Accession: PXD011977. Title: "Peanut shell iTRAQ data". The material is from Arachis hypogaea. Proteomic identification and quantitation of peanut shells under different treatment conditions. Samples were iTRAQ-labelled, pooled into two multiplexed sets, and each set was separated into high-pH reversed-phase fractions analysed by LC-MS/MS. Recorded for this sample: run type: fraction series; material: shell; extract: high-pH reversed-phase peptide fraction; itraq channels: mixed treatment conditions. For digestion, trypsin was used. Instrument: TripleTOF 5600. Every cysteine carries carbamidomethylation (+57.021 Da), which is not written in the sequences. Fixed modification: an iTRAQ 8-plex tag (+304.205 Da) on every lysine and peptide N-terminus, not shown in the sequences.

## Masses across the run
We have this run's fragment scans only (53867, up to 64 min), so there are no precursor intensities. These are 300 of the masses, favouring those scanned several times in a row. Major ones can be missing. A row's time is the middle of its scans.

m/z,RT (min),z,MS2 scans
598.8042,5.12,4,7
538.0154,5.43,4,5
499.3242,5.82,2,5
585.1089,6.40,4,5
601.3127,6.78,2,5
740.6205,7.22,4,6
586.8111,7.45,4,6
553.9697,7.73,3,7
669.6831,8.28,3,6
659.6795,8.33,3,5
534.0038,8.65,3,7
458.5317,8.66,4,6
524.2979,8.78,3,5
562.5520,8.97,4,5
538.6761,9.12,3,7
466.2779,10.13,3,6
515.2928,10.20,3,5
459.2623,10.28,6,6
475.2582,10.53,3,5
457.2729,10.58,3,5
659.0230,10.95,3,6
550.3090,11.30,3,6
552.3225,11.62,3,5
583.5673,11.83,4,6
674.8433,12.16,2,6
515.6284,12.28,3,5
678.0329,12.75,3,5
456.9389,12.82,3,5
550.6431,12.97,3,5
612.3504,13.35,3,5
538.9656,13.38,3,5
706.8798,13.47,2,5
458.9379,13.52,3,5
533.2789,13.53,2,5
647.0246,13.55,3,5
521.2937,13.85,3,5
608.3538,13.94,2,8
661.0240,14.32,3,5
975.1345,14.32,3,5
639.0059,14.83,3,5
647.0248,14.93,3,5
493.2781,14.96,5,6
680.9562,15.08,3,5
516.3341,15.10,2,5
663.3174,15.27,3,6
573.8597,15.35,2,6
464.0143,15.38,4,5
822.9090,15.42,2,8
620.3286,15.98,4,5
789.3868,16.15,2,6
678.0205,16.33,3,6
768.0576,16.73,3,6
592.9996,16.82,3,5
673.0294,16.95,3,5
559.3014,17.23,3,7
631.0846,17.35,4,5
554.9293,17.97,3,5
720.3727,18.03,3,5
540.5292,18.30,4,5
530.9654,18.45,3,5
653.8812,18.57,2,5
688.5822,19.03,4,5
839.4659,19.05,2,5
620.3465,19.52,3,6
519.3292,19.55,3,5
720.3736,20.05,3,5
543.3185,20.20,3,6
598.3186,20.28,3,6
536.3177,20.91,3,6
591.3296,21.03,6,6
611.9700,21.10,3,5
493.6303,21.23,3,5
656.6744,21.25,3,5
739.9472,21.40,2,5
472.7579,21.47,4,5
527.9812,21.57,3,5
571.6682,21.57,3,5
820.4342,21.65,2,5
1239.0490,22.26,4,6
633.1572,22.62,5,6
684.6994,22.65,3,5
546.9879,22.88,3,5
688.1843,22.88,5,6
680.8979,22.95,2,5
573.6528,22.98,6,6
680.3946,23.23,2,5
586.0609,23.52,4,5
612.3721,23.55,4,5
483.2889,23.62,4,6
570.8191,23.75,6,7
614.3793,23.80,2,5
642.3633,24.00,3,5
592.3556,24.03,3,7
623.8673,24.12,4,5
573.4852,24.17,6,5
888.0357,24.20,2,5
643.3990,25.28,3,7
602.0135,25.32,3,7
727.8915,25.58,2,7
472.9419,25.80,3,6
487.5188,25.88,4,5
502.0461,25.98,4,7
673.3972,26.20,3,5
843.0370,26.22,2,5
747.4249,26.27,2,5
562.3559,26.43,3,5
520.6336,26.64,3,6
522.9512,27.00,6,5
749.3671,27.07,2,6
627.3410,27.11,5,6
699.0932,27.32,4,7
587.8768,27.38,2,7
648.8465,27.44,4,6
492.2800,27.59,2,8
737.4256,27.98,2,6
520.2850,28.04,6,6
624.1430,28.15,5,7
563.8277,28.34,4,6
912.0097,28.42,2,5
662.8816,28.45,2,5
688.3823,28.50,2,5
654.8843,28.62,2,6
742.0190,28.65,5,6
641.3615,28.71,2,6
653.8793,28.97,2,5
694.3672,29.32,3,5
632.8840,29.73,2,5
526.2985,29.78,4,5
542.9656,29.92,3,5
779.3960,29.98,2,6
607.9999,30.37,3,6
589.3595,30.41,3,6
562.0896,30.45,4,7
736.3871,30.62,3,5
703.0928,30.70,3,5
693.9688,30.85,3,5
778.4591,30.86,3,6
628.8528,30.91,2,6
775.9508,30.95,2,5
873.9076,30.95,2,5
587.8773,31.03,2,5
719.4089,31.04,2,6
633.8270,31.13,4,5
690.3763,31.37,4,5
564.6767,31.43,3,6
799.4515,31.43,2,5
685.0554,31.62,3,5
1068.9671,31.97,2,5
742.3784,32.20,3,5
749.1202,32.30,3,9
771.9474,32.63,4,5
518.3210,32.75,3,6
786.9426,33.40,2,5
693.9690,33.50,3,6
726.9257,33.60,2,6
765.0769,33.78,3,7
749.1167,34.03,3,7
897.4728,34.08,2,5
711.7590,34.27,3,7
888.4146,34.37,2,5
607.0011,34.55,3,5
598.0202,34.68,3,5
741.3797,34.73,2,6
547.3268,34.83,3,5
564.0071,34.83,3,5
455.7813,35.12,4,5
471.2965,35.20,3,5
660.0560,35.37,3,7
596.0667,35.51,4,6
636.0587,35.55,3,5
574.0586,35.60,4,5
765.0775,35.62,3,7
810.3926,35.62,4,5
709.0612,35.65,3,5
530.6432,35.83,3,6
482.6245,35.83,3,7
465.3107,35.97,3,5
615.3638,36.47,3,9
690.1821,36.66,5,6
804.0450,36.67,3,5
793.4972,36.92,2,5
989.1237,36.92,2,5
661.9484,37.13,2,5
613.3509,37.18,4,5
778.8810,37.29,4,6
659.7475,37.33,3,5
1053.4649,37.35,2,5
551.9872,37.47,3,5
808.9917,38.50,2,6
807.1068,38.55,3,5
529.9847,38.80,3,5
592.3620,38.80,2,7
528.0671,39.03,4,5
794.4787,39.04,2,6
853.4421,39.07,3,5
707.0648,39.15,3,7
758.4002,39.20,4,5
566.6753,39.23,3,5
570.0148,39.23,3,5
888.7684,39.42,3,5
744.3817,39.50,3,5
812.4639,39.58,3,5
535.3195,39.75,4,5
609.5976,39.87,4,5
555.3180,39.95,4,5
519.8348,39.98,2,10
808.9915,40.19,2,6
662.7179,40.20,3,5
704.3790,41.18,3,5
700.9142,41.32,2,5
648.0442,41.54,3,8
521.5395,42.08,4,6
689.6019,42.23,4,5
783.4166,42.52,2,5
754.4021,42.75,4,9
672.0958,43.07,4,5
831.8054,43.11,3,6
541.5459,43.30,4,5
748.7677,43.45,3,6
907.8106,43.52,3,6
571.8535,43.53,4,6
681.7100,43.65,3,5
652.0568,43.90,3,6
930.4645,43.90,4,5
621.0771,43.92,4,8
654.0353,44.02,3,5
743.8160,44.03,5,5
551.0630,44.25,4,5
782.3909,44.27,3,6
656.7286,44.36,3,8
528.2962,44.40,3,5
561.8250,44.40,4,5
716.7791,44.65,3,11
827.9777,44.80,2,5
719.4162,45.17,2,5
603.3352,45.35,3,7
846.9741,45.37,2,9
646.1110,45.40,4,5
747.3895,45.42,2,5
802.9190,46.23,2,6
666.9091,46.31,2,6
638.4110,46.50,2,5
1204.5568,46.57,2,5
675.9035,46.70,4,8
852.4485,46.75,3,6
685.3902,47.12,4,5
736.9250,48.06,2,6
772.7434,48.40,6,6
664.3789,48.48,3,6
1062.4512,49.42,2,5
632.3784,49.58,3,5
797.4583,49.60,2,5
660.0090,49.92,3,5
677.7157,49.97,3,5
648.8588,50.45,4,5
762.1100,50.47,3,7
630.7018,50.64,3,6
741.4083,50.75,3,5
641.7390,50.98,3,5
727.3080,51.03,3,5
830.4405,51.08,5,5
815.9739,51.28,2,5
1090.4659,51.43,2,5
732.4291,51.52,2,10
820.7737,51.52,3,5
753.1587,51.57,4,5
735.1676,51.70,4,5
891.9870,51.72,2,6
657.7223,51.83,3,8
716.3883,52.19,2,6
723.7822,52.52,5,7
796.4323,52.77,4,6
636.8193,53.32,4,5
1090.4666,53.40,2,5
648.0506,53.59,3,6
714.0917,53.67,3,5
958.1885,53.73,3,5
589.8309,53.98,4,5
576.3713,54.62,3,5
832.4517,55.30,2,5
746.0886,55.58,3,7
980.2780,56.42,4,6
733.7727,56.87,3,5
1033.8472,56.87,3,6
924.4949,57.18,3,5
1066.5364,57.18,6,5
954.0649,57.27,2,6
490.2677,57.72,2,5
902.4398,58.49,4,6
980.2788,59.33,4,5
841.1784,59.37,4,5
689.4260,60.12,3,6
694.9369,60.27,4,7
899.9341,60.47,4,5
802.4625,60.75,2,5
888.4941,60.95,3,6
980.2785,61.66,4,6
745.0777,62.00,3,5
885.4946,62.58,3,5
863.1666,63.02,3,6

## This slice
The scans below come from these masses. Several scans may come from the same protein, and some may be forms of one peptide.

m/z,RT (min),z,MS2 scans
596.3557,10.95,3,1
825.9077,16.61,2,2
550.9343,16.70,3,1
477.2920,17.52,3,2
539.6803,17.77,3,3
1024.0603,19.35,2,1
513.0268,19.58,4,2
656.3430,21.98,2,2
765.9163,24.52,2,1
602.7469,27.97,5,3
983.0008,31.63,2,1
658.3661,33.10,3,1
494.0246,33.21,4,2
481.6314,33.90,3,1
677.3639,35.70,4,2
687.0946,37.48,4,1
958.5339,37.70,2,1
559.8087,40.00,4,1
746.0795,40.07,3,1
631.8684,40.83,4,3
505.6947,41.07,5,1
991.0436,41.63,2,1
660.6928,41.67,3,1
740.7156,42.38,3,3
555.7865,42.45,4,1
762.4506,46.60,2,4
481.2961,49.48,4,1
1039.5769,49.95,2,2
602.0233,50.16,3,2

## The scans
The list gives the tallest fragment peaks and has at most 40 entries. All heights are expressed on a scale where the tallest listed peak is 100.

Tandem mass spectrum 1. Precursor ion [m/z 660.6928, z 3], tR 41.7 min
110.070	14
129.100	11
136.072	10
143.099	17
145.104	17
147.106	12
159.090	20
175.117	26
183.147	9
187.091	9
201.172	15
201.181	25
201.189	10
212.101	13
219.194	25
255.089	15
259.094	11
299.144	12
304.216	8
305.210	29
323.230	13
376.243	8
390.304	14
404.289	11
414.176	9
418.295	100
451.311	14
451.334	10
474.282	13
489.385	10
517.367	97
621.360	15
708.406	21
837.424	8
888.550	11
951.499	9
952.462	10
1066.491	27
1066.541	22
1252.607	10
Explained peaks:
175.117 y1 +R
474.282 y3 +WL
621.360 y4 +F
837.424 y6 +ES
1066.491 y8 +DN
1252.607 y10 +SV
418.295 b1 +L
517.367 b2 +V
390.304 a1
212.101 PN internal
159.090 imm(W)
Suggested sequence: LVPNSVDNESFWLR - 0.99

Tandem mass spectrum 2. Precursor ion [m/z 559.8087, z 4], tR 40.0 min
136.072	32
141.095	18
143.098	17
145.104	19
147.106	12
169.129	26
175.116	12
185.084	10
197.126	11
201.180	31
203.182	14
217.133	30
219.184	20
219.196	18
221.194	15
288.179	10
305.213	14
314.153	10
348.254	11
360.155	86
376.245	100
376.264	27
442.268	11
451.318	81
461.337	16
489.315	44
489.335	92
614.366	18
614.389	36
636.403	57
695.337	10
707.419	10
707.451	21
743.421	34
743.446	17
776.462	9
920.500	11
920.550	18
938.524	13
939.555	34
Explained peaks:
451.318 y1 +K
614.389 y2 +Y
743.421 y3 +E
939.555 y5 +PV
376.245 b1 +A
489.335 b2 +I
636.403 b3 +F
707.451 b4 +A
938.524 b7 +SGS
776.462 b5-18
920.500 b7-18
348.254 a1
461.337 a2
360.155 PFD internal
305.213 whole tag
Suggested sequence: AIFASGSPFDPVEYK - 0.99

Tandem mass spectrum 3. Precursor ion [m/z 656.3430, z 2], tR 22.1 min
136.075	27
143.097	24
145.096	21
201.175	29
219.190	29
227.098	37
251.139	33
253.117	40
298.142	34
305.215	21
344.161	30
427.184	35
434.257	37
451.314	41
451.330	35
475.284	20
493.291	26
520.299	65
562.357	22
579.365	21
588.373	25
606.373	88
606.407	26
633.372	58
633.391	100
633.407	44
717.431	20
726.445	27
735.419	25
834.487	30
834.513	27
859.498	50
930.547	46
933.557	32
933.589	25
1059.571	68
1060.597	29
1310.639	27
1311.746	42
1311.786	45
Explained peaks:
253.117 y2 +FS
520.299 b2 +TN
633.391 b3 +L
859.498 b5 +PE
1059.571 b7 +AE
298.142 PEA internal
427.184 PEAE internal
305.215 whole tag
Suggested sequence: TNLPEAEFS - 0.98

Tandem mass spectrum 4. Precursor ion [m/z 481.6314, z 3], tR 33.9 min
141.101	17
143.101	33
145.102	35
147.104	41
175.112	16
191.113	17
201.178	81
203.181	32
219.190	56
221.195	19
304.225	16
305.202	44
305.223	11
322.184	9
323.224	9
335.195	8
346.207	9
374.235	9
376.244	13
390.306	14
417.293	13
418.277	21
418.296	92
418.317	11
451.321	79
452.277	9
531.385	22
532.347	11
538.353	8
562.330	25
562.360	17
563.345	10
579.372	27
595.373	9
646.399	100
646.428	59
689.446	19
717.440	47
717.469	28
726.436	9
Explained peaks:
451.321 y1 +K
579.372 y2 +Q
726.436 y3 +F
418.296 b1 +L
531.385 b2 +L
646.399 b3 +D
717.440 b4 +A
562.360 y2-17
390.306 a1
689.446 a4
Suggested sequence: LLDAFQK - 0.90

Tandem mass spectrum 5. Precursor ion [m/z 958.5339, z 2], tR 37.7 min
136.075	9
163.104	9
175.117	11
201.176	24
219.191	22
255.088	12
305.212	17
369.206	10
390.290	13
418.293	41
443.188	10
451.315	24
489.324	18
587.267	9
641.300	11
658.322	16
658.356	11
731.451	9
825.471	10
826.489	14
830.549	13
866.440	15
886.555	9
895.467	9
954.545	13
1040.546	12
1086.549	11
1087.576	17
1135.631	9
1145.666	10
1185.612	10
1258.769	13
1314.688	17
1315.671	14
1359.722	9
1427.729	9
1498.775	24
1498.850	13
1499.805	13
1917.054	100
Explained peaks:
175.117 y1 +R
658.322 y5
1086.549 y10
1185.612 y11 +V
1427.729 y13 +LE
1498.775 y14 +A
418.293 b1 +I
489.324 b2 +A
731.451 b4 +LE
1145.666 b9
641.300 y5-17
305.212 whole tag
Suggested sequence: IALEVGGSNIPWAER - 0.99

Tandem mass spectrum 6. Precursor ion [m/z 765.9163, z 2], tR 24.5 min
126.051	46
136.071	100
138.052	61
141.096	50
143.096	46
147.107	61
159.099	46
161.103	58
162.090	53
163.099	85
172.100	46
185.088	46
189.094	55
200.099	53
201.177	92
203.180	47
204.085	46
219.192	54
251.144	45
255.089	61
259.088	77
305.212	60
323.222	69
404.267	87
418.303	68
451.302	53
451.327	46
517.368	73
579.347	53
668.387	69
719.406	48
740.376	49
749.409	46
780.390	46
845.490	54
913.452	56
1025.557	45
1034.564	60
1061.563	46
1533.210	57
Explained peaks: none made
Suggested sequence: none found

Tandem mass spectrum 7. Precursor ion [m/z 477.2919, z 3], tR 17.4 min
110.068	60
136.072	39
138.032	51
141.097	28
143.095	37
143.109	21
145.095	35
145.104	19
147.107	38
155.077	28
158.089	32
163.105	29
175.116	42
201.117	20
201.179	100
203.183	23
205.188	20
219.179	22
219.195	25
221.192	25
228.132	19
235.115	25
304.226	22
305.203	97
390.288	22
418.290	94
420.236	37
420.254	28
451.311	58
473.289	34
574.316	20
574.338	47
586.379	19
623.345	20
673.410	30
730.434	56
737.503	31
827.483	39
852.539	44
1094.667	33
Explained peaks:
175.116 y1 +R
574.338 y5
673.410 y6 +V
730.434 y7 +G
827.483 y8 +P
418.290 b1 +L
Suggested sequence: LPSPGVASQLR selected as M+1 - 0.99

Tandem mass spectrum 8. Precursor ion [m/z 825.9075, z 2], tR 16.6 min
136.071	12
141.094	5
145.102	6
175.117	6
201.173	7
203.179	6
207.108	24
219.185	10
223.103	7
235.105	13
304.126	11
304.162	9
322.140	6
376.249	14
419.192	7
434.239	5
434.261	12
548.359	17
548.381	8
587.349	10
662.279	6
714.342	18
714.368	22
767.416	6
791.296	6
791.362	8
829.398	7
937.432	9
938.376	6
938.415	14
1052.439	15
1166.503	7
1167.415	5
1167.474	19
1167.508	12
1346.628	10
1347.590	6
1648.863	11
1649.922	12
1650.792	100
Explained peaks:
175.117 y1 +R
714.368 y6
829.398 y7 +N[Deamidated]
434.261 b1 +E
Suggested sequence: EASTEN[Deamidated]GFSFTR - 0.75

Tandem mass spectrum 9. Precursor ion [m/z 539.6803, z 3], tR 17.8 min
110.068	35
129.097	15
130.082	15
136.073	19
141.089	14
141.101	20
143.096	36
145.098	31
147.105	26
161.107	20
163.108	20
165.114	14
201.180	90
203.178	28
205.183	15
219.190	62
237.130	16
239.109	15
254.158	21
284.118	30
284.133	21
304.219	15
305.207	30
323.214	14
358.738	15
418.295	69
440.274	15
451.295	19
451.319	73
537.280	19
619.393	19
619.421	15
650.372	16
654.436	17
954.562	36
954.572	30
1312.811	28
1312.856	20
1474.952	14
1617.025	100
Explained peaks:
451.319 y1 +K
418.295 b1 +L
954.572 b6
654.436 b3-17
1617.025 parent
Suggested sequence: LPRPADLVK - 0.45

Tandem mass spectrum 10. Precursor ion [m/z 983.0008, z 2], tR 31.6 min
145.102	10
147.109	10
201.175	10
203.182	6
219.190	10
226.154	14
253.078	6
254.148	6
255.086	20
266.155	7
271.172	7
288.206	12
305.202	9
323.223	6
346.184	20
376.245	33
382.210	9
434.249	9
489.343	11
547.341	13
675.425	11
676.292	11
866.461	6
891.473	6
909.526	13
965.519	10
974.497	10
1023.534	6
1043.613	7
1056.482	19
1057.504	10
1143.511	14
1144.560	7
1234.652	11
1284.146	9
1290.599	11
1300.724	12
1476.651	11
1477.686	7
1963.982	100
Explained peaks:
346.184 y4
676.292 y7 +SQD
1056.482 y11
1143.511 y12 +S
1290.599 y13 +F
1476.651 y14 +W
376.245 b1 +A
489.343 b2 +L
675.425 b3 +W
909.526 b5 +FS
974.497 parent-17^2+
Suggested sequence: ALWFSPPADSQDGGGR - 0.90

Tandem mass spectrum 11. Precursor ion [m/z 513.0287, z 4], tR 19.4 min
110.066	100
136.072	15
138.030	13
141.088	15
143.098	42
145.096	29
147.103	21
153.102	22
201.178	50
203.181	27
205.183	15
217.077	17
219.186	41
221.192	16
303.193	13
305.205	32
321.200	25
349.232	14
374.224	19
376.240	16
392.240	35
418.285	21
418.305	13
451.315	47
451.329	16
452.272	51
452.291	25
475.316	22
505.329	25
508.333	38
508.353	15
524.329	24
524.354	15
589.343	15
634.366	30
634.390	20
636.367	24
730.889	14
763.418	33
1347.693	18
Explained peaks:
451.315 y1 +K
392.240 b1 +S
505.329 b2 +I
636.367 b3 +M
Suggested sequence: SIMLGCAQATCVK selected as M+2 - 0.15; or SIMLGCAQ[Deamidated]ATCVK selected as M+1 - 0.10
The extra dalton could be deamidation or an isotope peak.

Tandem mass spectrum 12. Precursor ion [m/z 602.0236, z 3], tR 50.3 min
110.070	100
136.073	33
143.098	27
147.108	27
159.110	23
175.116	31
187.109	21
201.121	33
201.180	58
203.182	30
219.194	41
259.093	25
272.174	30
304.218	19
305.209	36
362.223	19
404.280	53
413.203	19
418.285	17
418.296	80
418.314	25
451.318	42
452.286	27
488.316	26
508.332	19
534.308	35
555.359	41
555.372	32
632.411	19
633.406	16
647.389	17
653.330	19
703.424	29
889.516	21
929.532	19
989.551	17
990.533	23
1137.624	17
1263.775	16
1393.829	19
Explained peaks:
272.174 y2 +PR
534.308 y4 +YV
647.389 y5 +I
989.551 y8 +NLD
418.296 b1 +L
555.359 b2 +H
110.070 imm(H)
136.073 imm(Y)
Suggested sequence: LHLFNLDIYVPR - 0.99

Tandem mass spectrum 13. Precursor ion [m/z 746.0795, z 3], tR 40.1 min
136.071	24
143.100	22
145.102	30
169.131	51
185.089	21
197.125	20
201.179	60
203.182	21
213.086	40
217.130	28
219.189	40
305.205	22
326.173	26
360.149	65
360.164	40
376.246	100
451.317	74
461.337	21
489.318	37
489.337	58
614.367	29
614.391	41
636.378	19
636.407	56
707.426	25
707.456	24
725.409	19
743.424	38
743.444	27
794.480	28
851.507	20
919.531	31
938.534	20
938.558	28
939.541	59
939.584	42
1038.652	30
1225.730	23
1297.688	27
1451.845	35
Same neutral mass as scan 2, at another charge and at about the same time. Shared peaks include that scan's b1, b2, b3, b7, y1, y2, y3 and y5.
Explained peaks:
451.317 y1 +K
614.391 y2 +Y
743.424 y3 +E
939.541 y5 +PV
376.246 b1 +A
489.337 b2 +I
636.407 b3 +F
707.426 b4 +A
794.480 b5 +S
851.507 b6 +G
938.534 b7 +S
1297.688 b10 +PFD
725.409 y3-18
461.337 a2
326.173 PVE internal
Suggested sequence: AIFASGSPFDPVEYK - 0.99

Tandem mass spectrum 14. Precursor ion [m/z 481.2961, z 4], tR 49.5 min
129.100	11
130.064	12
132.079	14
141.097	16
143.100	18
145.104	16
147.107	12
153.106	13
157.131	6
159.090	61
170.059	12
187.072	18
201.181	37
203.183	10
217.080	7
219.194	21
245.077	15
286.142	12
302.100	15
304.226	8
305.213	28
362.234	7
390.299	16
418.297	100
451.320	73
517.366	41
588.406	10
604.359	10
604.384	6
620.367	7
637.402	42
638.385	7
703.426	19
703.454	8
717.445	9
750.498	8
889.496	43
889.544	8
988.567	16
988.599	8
Explained peaks:
451.320 y1 +K
637.402 y2 +W
418.297 b1 +I
517.366 b2 +V
588.406 b3 +A
703.426 b4 +D
889.496 b6 +EG
988.567 b7 +V
620.367 y2-17
390.299 a1
187.072 AD internal
217.080 DE-28 internal
245.077 DE internal
286.142 VAD internal
302.100 DEG internal
159.090 imm(W)
305.213 whole tag
Suggested sequence: IVADEGVLALWK - 0.99

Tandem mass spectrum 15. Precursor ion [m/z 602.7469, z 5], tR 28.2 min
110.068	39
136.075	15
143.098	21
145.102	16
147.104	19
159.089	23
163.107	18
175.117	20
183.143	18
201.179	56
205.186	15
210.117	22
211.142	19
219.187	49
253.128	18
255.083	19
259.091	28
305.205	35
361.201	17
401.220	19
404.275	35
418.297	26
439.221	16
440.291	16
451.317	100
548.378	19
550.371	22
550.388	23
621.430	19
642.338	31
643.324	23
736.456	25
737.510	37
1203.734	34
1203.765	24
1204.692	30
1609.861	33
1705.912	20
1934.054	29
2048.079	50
Explained peaks:
451.317 y1 +K
550.388 y2 +V
621.430 y3 +A
736.456 y4 +D
737.510 b1 +K
1609.861 b8
1934.054 b11 +PLN
2048.079 b12 +N
159.089 imm(W)
Suggested sequence: KPWAHDHEPLNNLLDAVK - 0.90

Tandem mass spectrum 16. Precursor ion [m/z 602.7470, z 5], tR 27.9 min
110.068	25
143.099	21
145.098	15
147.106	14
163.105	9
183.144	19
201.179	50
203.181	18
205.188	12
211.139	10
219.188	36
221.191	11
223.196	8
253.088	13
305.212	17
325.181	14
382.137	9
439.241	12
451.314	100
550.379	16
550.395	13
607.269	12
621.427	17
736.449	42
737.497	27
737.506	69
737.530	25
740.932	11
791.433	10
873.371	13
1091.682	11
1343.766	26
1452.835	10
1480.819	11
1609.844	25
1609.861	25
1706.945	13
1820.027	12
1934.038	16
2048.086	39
The same precursor as scan 15 and at about the same time. Recurring here: that scan's b1, b8, b11, b12, y1, y2, y3 and y4.
Explained peaks:
451.314 y1 +K
550.379 y2 +V
621.427 y3 +A
736.449 y4 +D
737.506 b1 +K
1091.682 b4 +PWA
1343.766 b6 +HD
1480.819 b7 +H
740.932 b7^2+
1609.861 b8 +E
1706.945 b9 +P
1820.027 b10 +L
1934.038 b11 +N
2048.086 b12 +N
1452.835 a7
382.137 DHE internal
305.212 whole tag
Suggested sequence: KPWAHDHEPLNNLLDAVK - 0.99

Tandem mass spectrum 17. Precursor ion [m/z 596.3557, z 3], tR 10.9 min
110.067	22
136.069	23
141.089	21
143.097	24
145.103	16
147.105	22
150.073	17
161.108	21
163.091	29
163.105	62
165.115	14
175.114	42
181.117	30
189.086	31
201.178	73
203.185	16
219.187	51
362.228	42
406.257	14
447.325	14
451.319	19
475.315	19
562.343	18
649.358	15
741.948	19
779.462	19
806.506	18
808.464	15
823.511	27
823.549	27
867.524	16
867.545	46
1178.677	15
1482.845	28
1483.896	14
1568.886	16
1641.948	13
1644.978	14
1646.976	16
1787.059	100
Explained peaks:
867.545 y4
362.228 b1 +G
475.315 b2 +I
562.343 b3 +S
447.325 a2
1787.059 parent
Suggested sequence: GISSSALPYKR - 0.90

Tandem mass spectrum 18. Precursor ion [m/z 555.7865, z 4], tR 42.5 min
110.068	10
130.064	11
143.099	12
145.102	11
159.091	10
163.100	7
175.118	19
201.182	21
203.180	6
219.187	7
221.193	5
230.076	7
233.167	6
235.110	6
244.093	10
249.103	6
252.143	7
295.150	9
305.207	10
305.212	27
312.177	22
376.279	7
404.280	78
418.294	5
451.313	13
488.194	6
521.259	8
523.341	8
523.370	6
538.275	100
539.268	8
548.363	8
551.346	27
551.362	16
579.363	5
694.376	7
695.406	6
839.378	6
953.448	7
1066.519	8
Explained peaks:
175.118 y1 +R
312.177 y2 +H
538.275 y4 +PE
839.378 y6 +WD
1066.519 y8 +LN
404.280 b1 +V
551.346 b2 +F
295.150 y2-17
230.076 ND internal
244.093 DQ internal
159.091 imm(W)
305.212 whole tag
Suggested sequence: VFVNDQFLNWDPEHR - 0.99

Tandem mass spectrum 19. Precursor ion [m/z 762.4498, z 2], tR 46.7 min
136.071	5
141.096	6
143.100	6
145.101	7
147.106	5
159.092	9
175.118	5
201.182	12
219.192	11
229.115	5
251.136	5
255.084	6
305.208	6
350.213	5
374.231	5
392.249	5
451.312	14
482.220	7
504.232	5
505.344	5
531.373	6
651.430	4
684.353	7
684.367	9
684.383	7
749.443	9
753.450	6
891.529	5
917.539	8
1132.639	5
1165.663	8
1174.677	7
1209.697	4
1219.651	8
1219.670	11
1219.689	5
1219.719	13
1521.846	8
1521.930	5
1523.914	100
Explained peaks:
175.118 y1 +R
749.443 y7
1132.639 y11
392.249 b1 +S
753.450 parent-18^2+
Suggested sequence: SQLAATIAAFAR - 0.90

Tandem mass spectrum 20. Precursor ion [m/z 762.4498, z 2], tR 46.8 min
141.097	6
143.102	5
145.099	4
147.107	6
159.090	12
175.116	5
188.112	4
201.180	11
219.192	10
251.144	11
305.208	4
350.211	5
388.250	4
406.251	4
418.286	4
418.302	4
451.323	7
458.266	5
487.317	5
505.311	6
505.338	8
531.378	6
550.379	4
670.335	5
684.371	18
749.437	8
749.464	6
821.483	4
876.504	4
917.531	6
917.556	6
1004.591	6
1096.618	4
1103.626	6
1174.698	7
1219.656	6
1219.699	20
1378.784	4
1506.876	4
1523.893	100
Explained peaks:
175.116 y1 +R
749.437 y7
1004.591 y10 +LAA
876.504 b6
1523.893 parent
Suggested sequence: SQLAATIAAFAR - 0.90

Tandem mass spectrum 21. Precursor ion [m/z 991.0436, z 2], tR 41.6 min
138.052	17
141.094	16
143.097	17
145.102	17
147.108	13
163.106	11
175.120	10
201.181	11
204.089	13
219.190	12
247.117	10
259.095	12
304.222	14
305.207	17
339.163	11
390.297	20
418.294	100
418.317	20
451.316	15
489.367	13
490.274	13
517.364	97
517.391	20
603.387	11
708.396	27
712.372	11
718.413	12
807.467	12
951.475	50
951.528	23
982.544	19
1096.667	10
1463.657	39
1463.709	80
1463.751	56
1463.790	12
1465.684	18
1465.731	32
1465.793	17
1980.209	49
Explained peaks:
175.120 y1 +R
708.396 y5
951.475 y7 +NE
1463.709 y12
418.294 b1 +L
517.364 b2 +V
390.297 a1
489.367 a2
Suggested sequence: LVPNSVDNESFWLR selected as M+1 - 0.60

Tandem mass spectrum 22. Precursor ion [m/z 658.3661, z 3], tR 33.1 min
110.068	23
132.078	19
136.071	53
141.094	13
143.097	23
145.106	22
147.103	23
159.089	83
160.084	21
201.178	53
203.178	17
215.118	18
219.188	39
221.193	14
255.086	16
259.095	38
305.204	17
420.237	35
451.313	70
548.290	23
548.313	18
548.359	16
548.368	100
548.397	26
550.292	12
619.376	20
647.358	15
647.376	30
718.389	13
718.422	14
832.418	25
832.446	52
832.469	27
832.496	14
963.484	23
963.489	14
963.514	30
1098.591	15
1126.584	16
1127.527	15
Explained peaks:
451.313 y1 +K
548.368 y2 +P
420.237 b1 +D
548.290 b2 +Q
647.358 b3 +V
718.389 b4 +A
832.446 b5 +N
963.489 b6 +M
619.376 a3
159.089 imm(W)
Suggested sequence: DQVANMYLWPK - 0.99

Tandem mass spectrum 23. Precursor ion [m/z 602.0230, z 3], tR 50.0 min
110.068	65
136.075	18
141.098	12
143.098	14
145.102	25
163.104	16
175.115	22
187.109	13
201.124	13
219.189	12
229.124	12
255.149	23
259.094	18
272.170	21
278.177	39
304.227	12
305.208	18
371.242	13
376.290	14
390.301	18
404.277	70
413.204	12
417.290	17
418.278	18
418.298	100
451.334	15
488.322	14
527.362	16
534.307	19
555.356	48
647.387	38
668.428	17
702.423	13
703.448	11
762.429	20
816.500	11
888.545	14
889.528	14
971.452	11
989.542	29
The same precursor as scan 12 and at about the same time. Recurring here: that scan's b1, b2, y2, y4, y5 and y8.
Explained peaks:
272.170 y2 +PR
371.242 y3 +V
534.307 y4 +Y
647.387 y5 +I
762.429 y6 +D
989.542 y8 +NL
418.298 b1 +L
555.356 b2 +H
278.177 b2^2+
668.428 b3 +L
255.149 y2-17
390.301 a1
527.362 a2
110.068 imm(H)
136.075 imm(Y)
Suggested sequence: LHLFNLDIYVPR - 0.99

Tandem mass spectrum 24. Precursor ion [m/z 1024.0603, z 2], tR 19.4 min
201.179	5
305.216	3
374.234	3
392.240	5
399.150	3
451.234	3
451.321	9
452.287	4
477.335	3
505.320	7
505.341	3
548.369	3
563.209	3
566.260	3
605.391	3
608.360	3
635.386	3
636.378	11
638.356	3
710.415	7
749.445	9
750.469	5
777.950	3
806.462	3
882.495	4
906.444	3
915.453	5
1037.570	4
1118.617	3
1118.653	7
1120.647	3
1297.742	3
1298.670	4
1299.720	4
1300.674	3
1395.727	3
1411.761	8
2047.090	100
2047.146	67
Explained peaks:
451.321 y1 +K
710.415 y3 +CV
882.495 y5 +AT
1298.670 y9
1411.761 y10 +L
392.240 b1 +S
505.320 b2 +I
636.378 b3 +M
749.445 b4 +L
806.462 b5 +G
477.335 a2
608.360 a3
2047.090 parent
Suggested sequence: SIMLGCAQATCVK - 0.99

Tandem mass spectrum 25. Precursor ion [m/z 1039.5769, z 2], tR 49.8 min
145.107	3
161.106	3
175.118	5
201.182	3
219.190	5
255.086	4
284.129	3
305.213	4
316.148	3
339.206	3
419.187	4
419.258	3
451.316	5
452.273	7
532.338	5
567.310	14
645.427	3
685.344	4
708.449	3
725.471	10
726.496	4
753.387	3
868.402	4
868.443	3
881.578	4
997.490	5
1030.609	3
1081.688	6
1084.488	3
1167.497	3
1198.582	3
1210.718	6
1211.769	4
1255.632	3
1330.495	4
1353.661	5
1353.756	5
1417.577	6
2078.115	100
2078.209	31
Explained peaks:
175.118 y1 +R
725.471 y7
1081.688 y11
1210.718 y12 +E
452.273 b1 +F
567.310 b2 +D
753.387 b3 +W
868.402 b4 +D
1084.488 b6 +ES
1353.661 b9 +IGV
708.449 y7-17
532.338 y11-18^2+
2078.115 parent
305.213 whole tag
Suggested sequence: FDWDESIGVPGAIIVR - 0.99

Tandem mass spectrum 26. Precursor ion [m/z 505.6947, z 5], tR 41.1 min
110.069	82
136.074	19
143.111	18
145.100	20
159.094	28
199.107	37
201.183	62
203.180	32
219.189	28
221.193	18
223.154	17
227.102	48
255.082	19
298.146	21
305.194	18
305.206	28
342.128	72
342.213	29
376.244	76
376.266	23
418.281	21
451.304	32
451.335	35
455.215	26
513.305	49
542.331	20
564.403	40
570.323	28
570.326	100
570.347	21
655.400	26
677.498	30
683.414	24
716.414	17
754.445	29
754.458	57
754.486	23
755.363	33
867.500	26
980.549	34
Explained peaks:
564.403 y2 +IK
677.498 y3 +L
716.414 y9^2+
376.244 b1 +A
513.305 b2 +H
570.326 b3 +G
683.414 b4 +L
342.213 b4^2+
754.445 b5 +A
980.549 b7 +PE
542.331 a3
199.107 PE-28 internal
227.102 PE internal
342.128 PED internal
455.215 IPED internal
110.069 imm(H)
136.074 imm(Y)
Suggested sequence: AHGLAPEIPEDLYHLIK - 0.99

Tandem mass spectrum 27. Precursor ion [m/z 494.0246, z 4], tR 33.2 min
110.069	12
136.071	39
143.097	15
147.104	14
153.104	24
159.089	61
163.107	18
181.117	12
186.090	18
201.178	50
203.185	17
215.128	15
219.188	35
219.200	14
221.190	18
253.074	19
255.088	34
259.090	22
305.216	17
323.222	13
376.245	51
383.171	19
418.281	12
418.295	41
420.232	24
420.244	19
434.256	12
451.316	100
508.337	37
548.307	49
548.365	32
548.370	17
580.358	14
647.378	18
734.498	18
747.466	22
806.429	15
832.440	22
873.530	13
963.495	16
The same neutral mass as scan 22, in a different charge state and at about the same time. Shared peaks include scan 22's b1, b5, b6, y1 and y2.
Explained peaks:
451.316 y1 +K
548.370 y2 +P
420.244 b1 +D
548.307 b2 +Q
647.378 b3 +V
832.440 b5 +AN
963.495 b6 +M
305.216 whole tag
Suggested sequence: DQVANMYLWPK - 0.99

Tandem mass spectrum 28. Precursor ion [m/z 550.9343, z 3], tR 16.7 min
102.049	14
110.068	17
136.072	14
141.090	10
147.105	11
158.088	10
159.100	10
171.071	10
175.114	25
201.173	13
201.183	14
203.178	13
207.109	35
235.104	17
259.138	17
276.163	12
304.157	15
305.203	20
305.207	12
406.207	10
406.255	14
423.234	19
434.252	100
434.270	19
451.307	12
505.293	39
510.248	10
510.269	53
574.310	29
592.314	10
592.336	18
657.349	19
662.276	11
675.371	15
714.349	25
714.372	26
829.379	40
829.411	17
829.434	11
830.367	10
Explained peaks:
175.114 y1 +R
276.163 y2 +T
423.234 y3 +F
510.269 y4 +S
714.349 y6 +GF
829.379 y7 +N[Deamidated]
434.252 b1 +E
505.293 b2 +A
592.314 b3 +S
259.138 y2-17
406.207 y3-17
574.310 b3-18
675.371 b4-18
406.255 a1
Suggested sequence: EASTEN[Deamidated]GFSFTR - 0.99

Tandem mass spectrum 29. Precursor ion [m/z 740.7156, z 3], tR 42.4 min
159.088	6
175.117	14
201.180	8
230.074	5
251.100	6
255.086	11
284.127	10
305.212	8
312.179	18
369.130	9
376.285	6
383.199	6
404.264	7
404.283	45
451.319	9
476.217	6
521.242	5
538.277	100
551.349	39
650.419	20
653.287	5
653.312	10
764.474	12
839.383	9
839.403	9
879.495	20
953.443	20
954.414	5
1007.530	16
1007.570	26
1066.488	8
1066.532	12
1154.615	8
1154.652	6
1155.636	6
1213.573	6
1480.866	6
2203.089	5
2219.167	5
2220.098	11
Same neutral mass as scan 18, in a different charge state and at about the same time. Recurring here: scan 18's b1, b2, y1, y2, y4 and y6.
Explained peaks:
175.117 y1 +R
312.179 y2 +H
538.277 y4 +PE
653.312 y5 +D
839.383 y6 +W
1066.488 y8 +LN
1213.573 y9 +F
404.283 b1 +V
551.349 b2 +F
650.419 b3 +V
764.474 b4 +N
879.495 b5 +D
1007.530 b6 +Q
1154.615 b7 +F
521.242 y4-17
376.285 a1
476.217 FVND internal
305.212 whole tag
Suggested sequence: VFVNDQFLNWDPEHR - 0.99

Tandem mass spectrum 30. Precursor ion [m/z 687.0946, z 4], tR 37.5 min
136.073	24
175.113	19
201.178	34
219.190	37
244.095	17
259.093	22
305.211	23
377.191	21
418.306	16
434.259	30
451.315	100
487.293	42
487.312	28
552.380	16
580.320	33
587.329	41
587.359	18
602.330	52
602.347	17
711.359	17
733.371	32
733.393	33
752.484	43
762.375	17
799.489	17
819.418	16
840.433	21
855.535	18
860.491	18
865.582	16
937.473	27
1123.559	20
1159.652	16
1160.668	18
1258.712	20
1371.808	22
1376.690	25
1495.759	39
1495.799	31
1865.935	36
Explained peaks:
487.293 y4
602.330 y5 +D
733.371 y6 +M
937.473 y8 +GF
434.259 b1 +E
711.359 b4 +YGG
1376.690 b10
762.375 b11^2+ +F
840.433 b13^2+ +VG
1865.935 b15 +EG
244.095 GEG internal
Suggested sequence: EYGGPNSRPNFVGEGFMDALQR - 0.90

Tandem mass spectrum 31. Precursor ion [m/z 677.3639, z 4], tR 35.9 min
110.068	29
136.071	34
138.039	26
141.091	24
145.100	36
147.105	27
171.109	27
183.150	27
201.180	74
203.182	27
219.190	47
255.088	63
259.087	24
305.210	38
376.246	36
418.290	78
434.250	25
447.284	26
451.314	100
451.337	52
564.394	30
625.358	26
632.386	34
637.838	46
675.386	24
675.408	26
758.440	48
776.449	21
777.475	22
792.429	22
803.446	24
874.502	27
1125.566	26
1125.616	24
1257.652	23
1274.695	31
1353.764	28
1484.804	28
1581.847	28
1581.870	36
Explained peaks:
451.314 y1 +K
637.838 y8^2+
1484.804 y10 +PI
1581.847 y11 +P
418.290 b1 +I
632.386 b3 +VD
776.449 b5 +GS
1125.566 b8 +FSD
1257.652 y8-17
758.440 b5-18
110.068 imm(H)
305.210 whole tag
Suggested sequence: IVDGSFSDPPIPLNMACHK - 0.90

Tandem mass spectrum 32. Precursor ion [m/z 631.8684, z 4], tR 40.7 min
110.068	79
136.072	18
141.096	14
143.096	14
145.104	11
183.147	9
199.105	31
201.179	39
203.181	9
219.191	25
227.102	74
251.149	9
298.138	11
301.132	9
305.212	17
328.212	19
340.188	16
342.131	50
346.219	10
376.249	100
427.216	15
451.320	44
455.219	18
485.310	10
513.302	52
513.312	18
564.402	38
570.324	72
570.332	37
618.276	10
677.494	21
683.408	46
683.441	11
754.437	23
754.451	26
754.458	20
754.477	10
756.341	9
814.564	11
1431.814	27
The same neutral mass as scan 26, in a different charge state and at about the same time. Shared peaks include scan 26's b1, b2, b3, b4, b5, y2 and y3.
Explained peaks:
451.320 y1 +K
564.402 y2 +I
677.494 y3 +L
1431.814 y9
376.249 b1 +A
513.312 b2 +H
570.332 b3 +G
683.408 b4 +L
754.451 b5 +A
485.310 a2
298.138 APE internal
340.188 PEI internal
342.131 PED internal
618.276 PEDLY internal
305.212 whole tag
Suggested sequence: AHGLAPEIPEDLYHLIK - 0.99

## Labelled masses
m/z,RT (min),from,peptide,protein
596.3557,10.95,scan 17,GISSSALPYKR,Small ribosomal subunit protein uS15 N-terminal domain-containing protein (A0A445ER33)
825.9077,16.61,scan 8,EASTEN[Deamidated]GFSFTR (uncertain),"phosphoenolpyruvate carboxykinase (ATP) (A0A445BU86), if the peptide is right"
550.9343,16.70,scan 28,EASTEN[Deamidated]GFSFTR,phosphoenolpyruvate carboxykinase (ATP) (A0A445BU86)
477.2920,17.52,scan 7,LPSPGVASQLR selected as M+1,Lipoxygenase (A0A445BFL9)
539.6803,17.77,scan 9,LPRPADLVK (only a guess),"Malic enzyme (A0A445DXU4), if the peptide is right"
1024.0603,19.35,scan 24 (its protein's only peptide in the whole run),SIMLGCAQATCVK,SCP domain-containing protein (A0A445APP9) (rests on one peptide)
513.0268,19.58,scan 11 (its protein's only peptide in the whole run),SIMLGCAQATCVK selected as M+2 (only a guess),"SCP domain-containing protein (A0A445APP9), if the peptide is right (rests on one peptide)"
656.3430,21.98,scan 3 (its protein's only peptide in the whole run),TNLPEAEFS,GB1/RHD3-type G domain-containing protein (A0A445DIT1) (rests on one peptide)
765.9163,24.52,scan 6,not assigned,-
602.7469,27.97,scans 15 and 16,KPWAHDHEPLNNLLDAVK,Malic enzyme (A0A445DXU4)
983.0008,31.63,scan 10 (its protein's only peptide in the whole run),ALWFSPPADSQDGGGR,2-oxoadipate dioxygenase/decarboxylase (A0A445D9A5) (rests on one peptide)
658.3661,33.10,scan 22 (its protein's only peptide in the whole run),DQVANMYLWPK,Synaptotagmin (A0A445CDF0) (rests on one peptide)
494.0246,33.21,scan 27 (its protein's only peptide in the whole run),DQVANMYLWPK,Synaptotagmin (A0A445CDF0) (rests on one peptide)
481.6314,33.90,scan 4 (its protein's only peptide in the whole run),LLDAFQK,Geranylgeranyl transferase type-2 subunit alpha (A0A444XFV8) (rests on one peptide)
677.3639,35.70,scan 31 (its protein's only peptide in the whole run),IVDGSFSDPPIPLNMACHK,GDSL esterase/lipase (A0A445CS62) (rests on one peptide)
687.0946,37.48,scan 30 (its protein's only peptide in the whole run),EYGGPNSRPNFVGEGFMDALQR,Plant UBX domain-containing protein (A0A444XPI5) (rests on one peptide)
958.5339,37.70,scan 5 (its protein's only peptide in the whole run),IALEVGGSNIPWAER,Splicing factor U2af large subunit (A0A445BBG4) (rests on one peptide)
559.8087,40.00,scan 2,AIFASGSPFDPVEYK,Malic enzyme (A0A445DXU4)
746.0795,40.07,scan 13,AIFASGSPFDPVEYK,Malic enzyme (A0A445DXU4)
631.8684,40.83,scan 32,AHGLAPEIPEDLYHLIK,Small ribosomal subunit protein uS15 N-terminal domain-containing protein (A0A445ER33)
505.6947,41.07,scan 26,AHGLAPEIPEDLYHLIK,Small ribosomal subunit protein uS15 N-terminal domain-containing protein (A0A445ER33)
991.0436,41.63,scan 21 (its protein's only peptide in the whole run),LVPNSVDNESFWLR selected as M+1 (uncertain),"BSD domain-containing protein (A0A445CKW8), if the peptide is right (rests on one peptide)"
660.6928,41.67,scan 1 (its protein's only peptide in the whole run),LVPNSVDNESFWLR,BSD domain-containing protein (A0A445CKW8) (rests on one peptide)
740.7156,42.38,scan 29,VFVNDQFLNWDPEHR,phosphoenolpyruvate carboxykinase (ATP) (A0A445BU86)
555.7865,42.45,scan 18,VFVNDQFLNWDPEHR,phosphoenolpyruvate carboxykinase (ATP) (A0A445BU86)
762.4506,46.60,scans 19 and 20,SQLAATIAAFAR,Synaptotagmin (A0A445EMS9)
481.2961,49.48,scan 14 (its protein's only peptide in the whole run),IVADEGVLALWK,Mitochondrial dicarboxylate/tricarboxylate transporter DTC (A0A444XBQ4) (rests on one peptide)
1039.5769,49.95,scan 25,FDWDESIGVPGAIIVR,Lipoxygenase (A0A445BFL9)
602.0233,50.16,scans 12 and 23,LHLFNLDIYVPR,Lipoxygenase (A0A445BFL9)

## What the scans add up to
- Scans 2, 13, 15 and 16: 2 peptides of Malic enzyme (Ahy_A03g014492, A0A445DXU4). These scans cover residues 441-458 and 517-531 of its 641 residues. Scan 9 may belong here too.
- Scans 7, 12, 23 and 25: 3 peptides of Lipoxygenase (Ahy_A09g042344, A0A445BFL9). These scans cover residues 104-119, 254-265 and 320-330 of its 871 residues.
- Scans 17, 26 and 32: 2 peptides of Small ribosomal subunit protein uS15 N-terminal domain-containing protein (Ahy_A01g002651, A0A445ER33). These scans cover residues 10-20 and 77-93 of its 179 residues.
- Scans 18, 28 and 29: 2 peptides of phosphoenolpyruvate carboxykinase (ATP) (Ahy_A08g038631, A0A445BU86). These scans cover residues 5-16 and 251-265 of its 703 residues. Scan 8 may belong here too.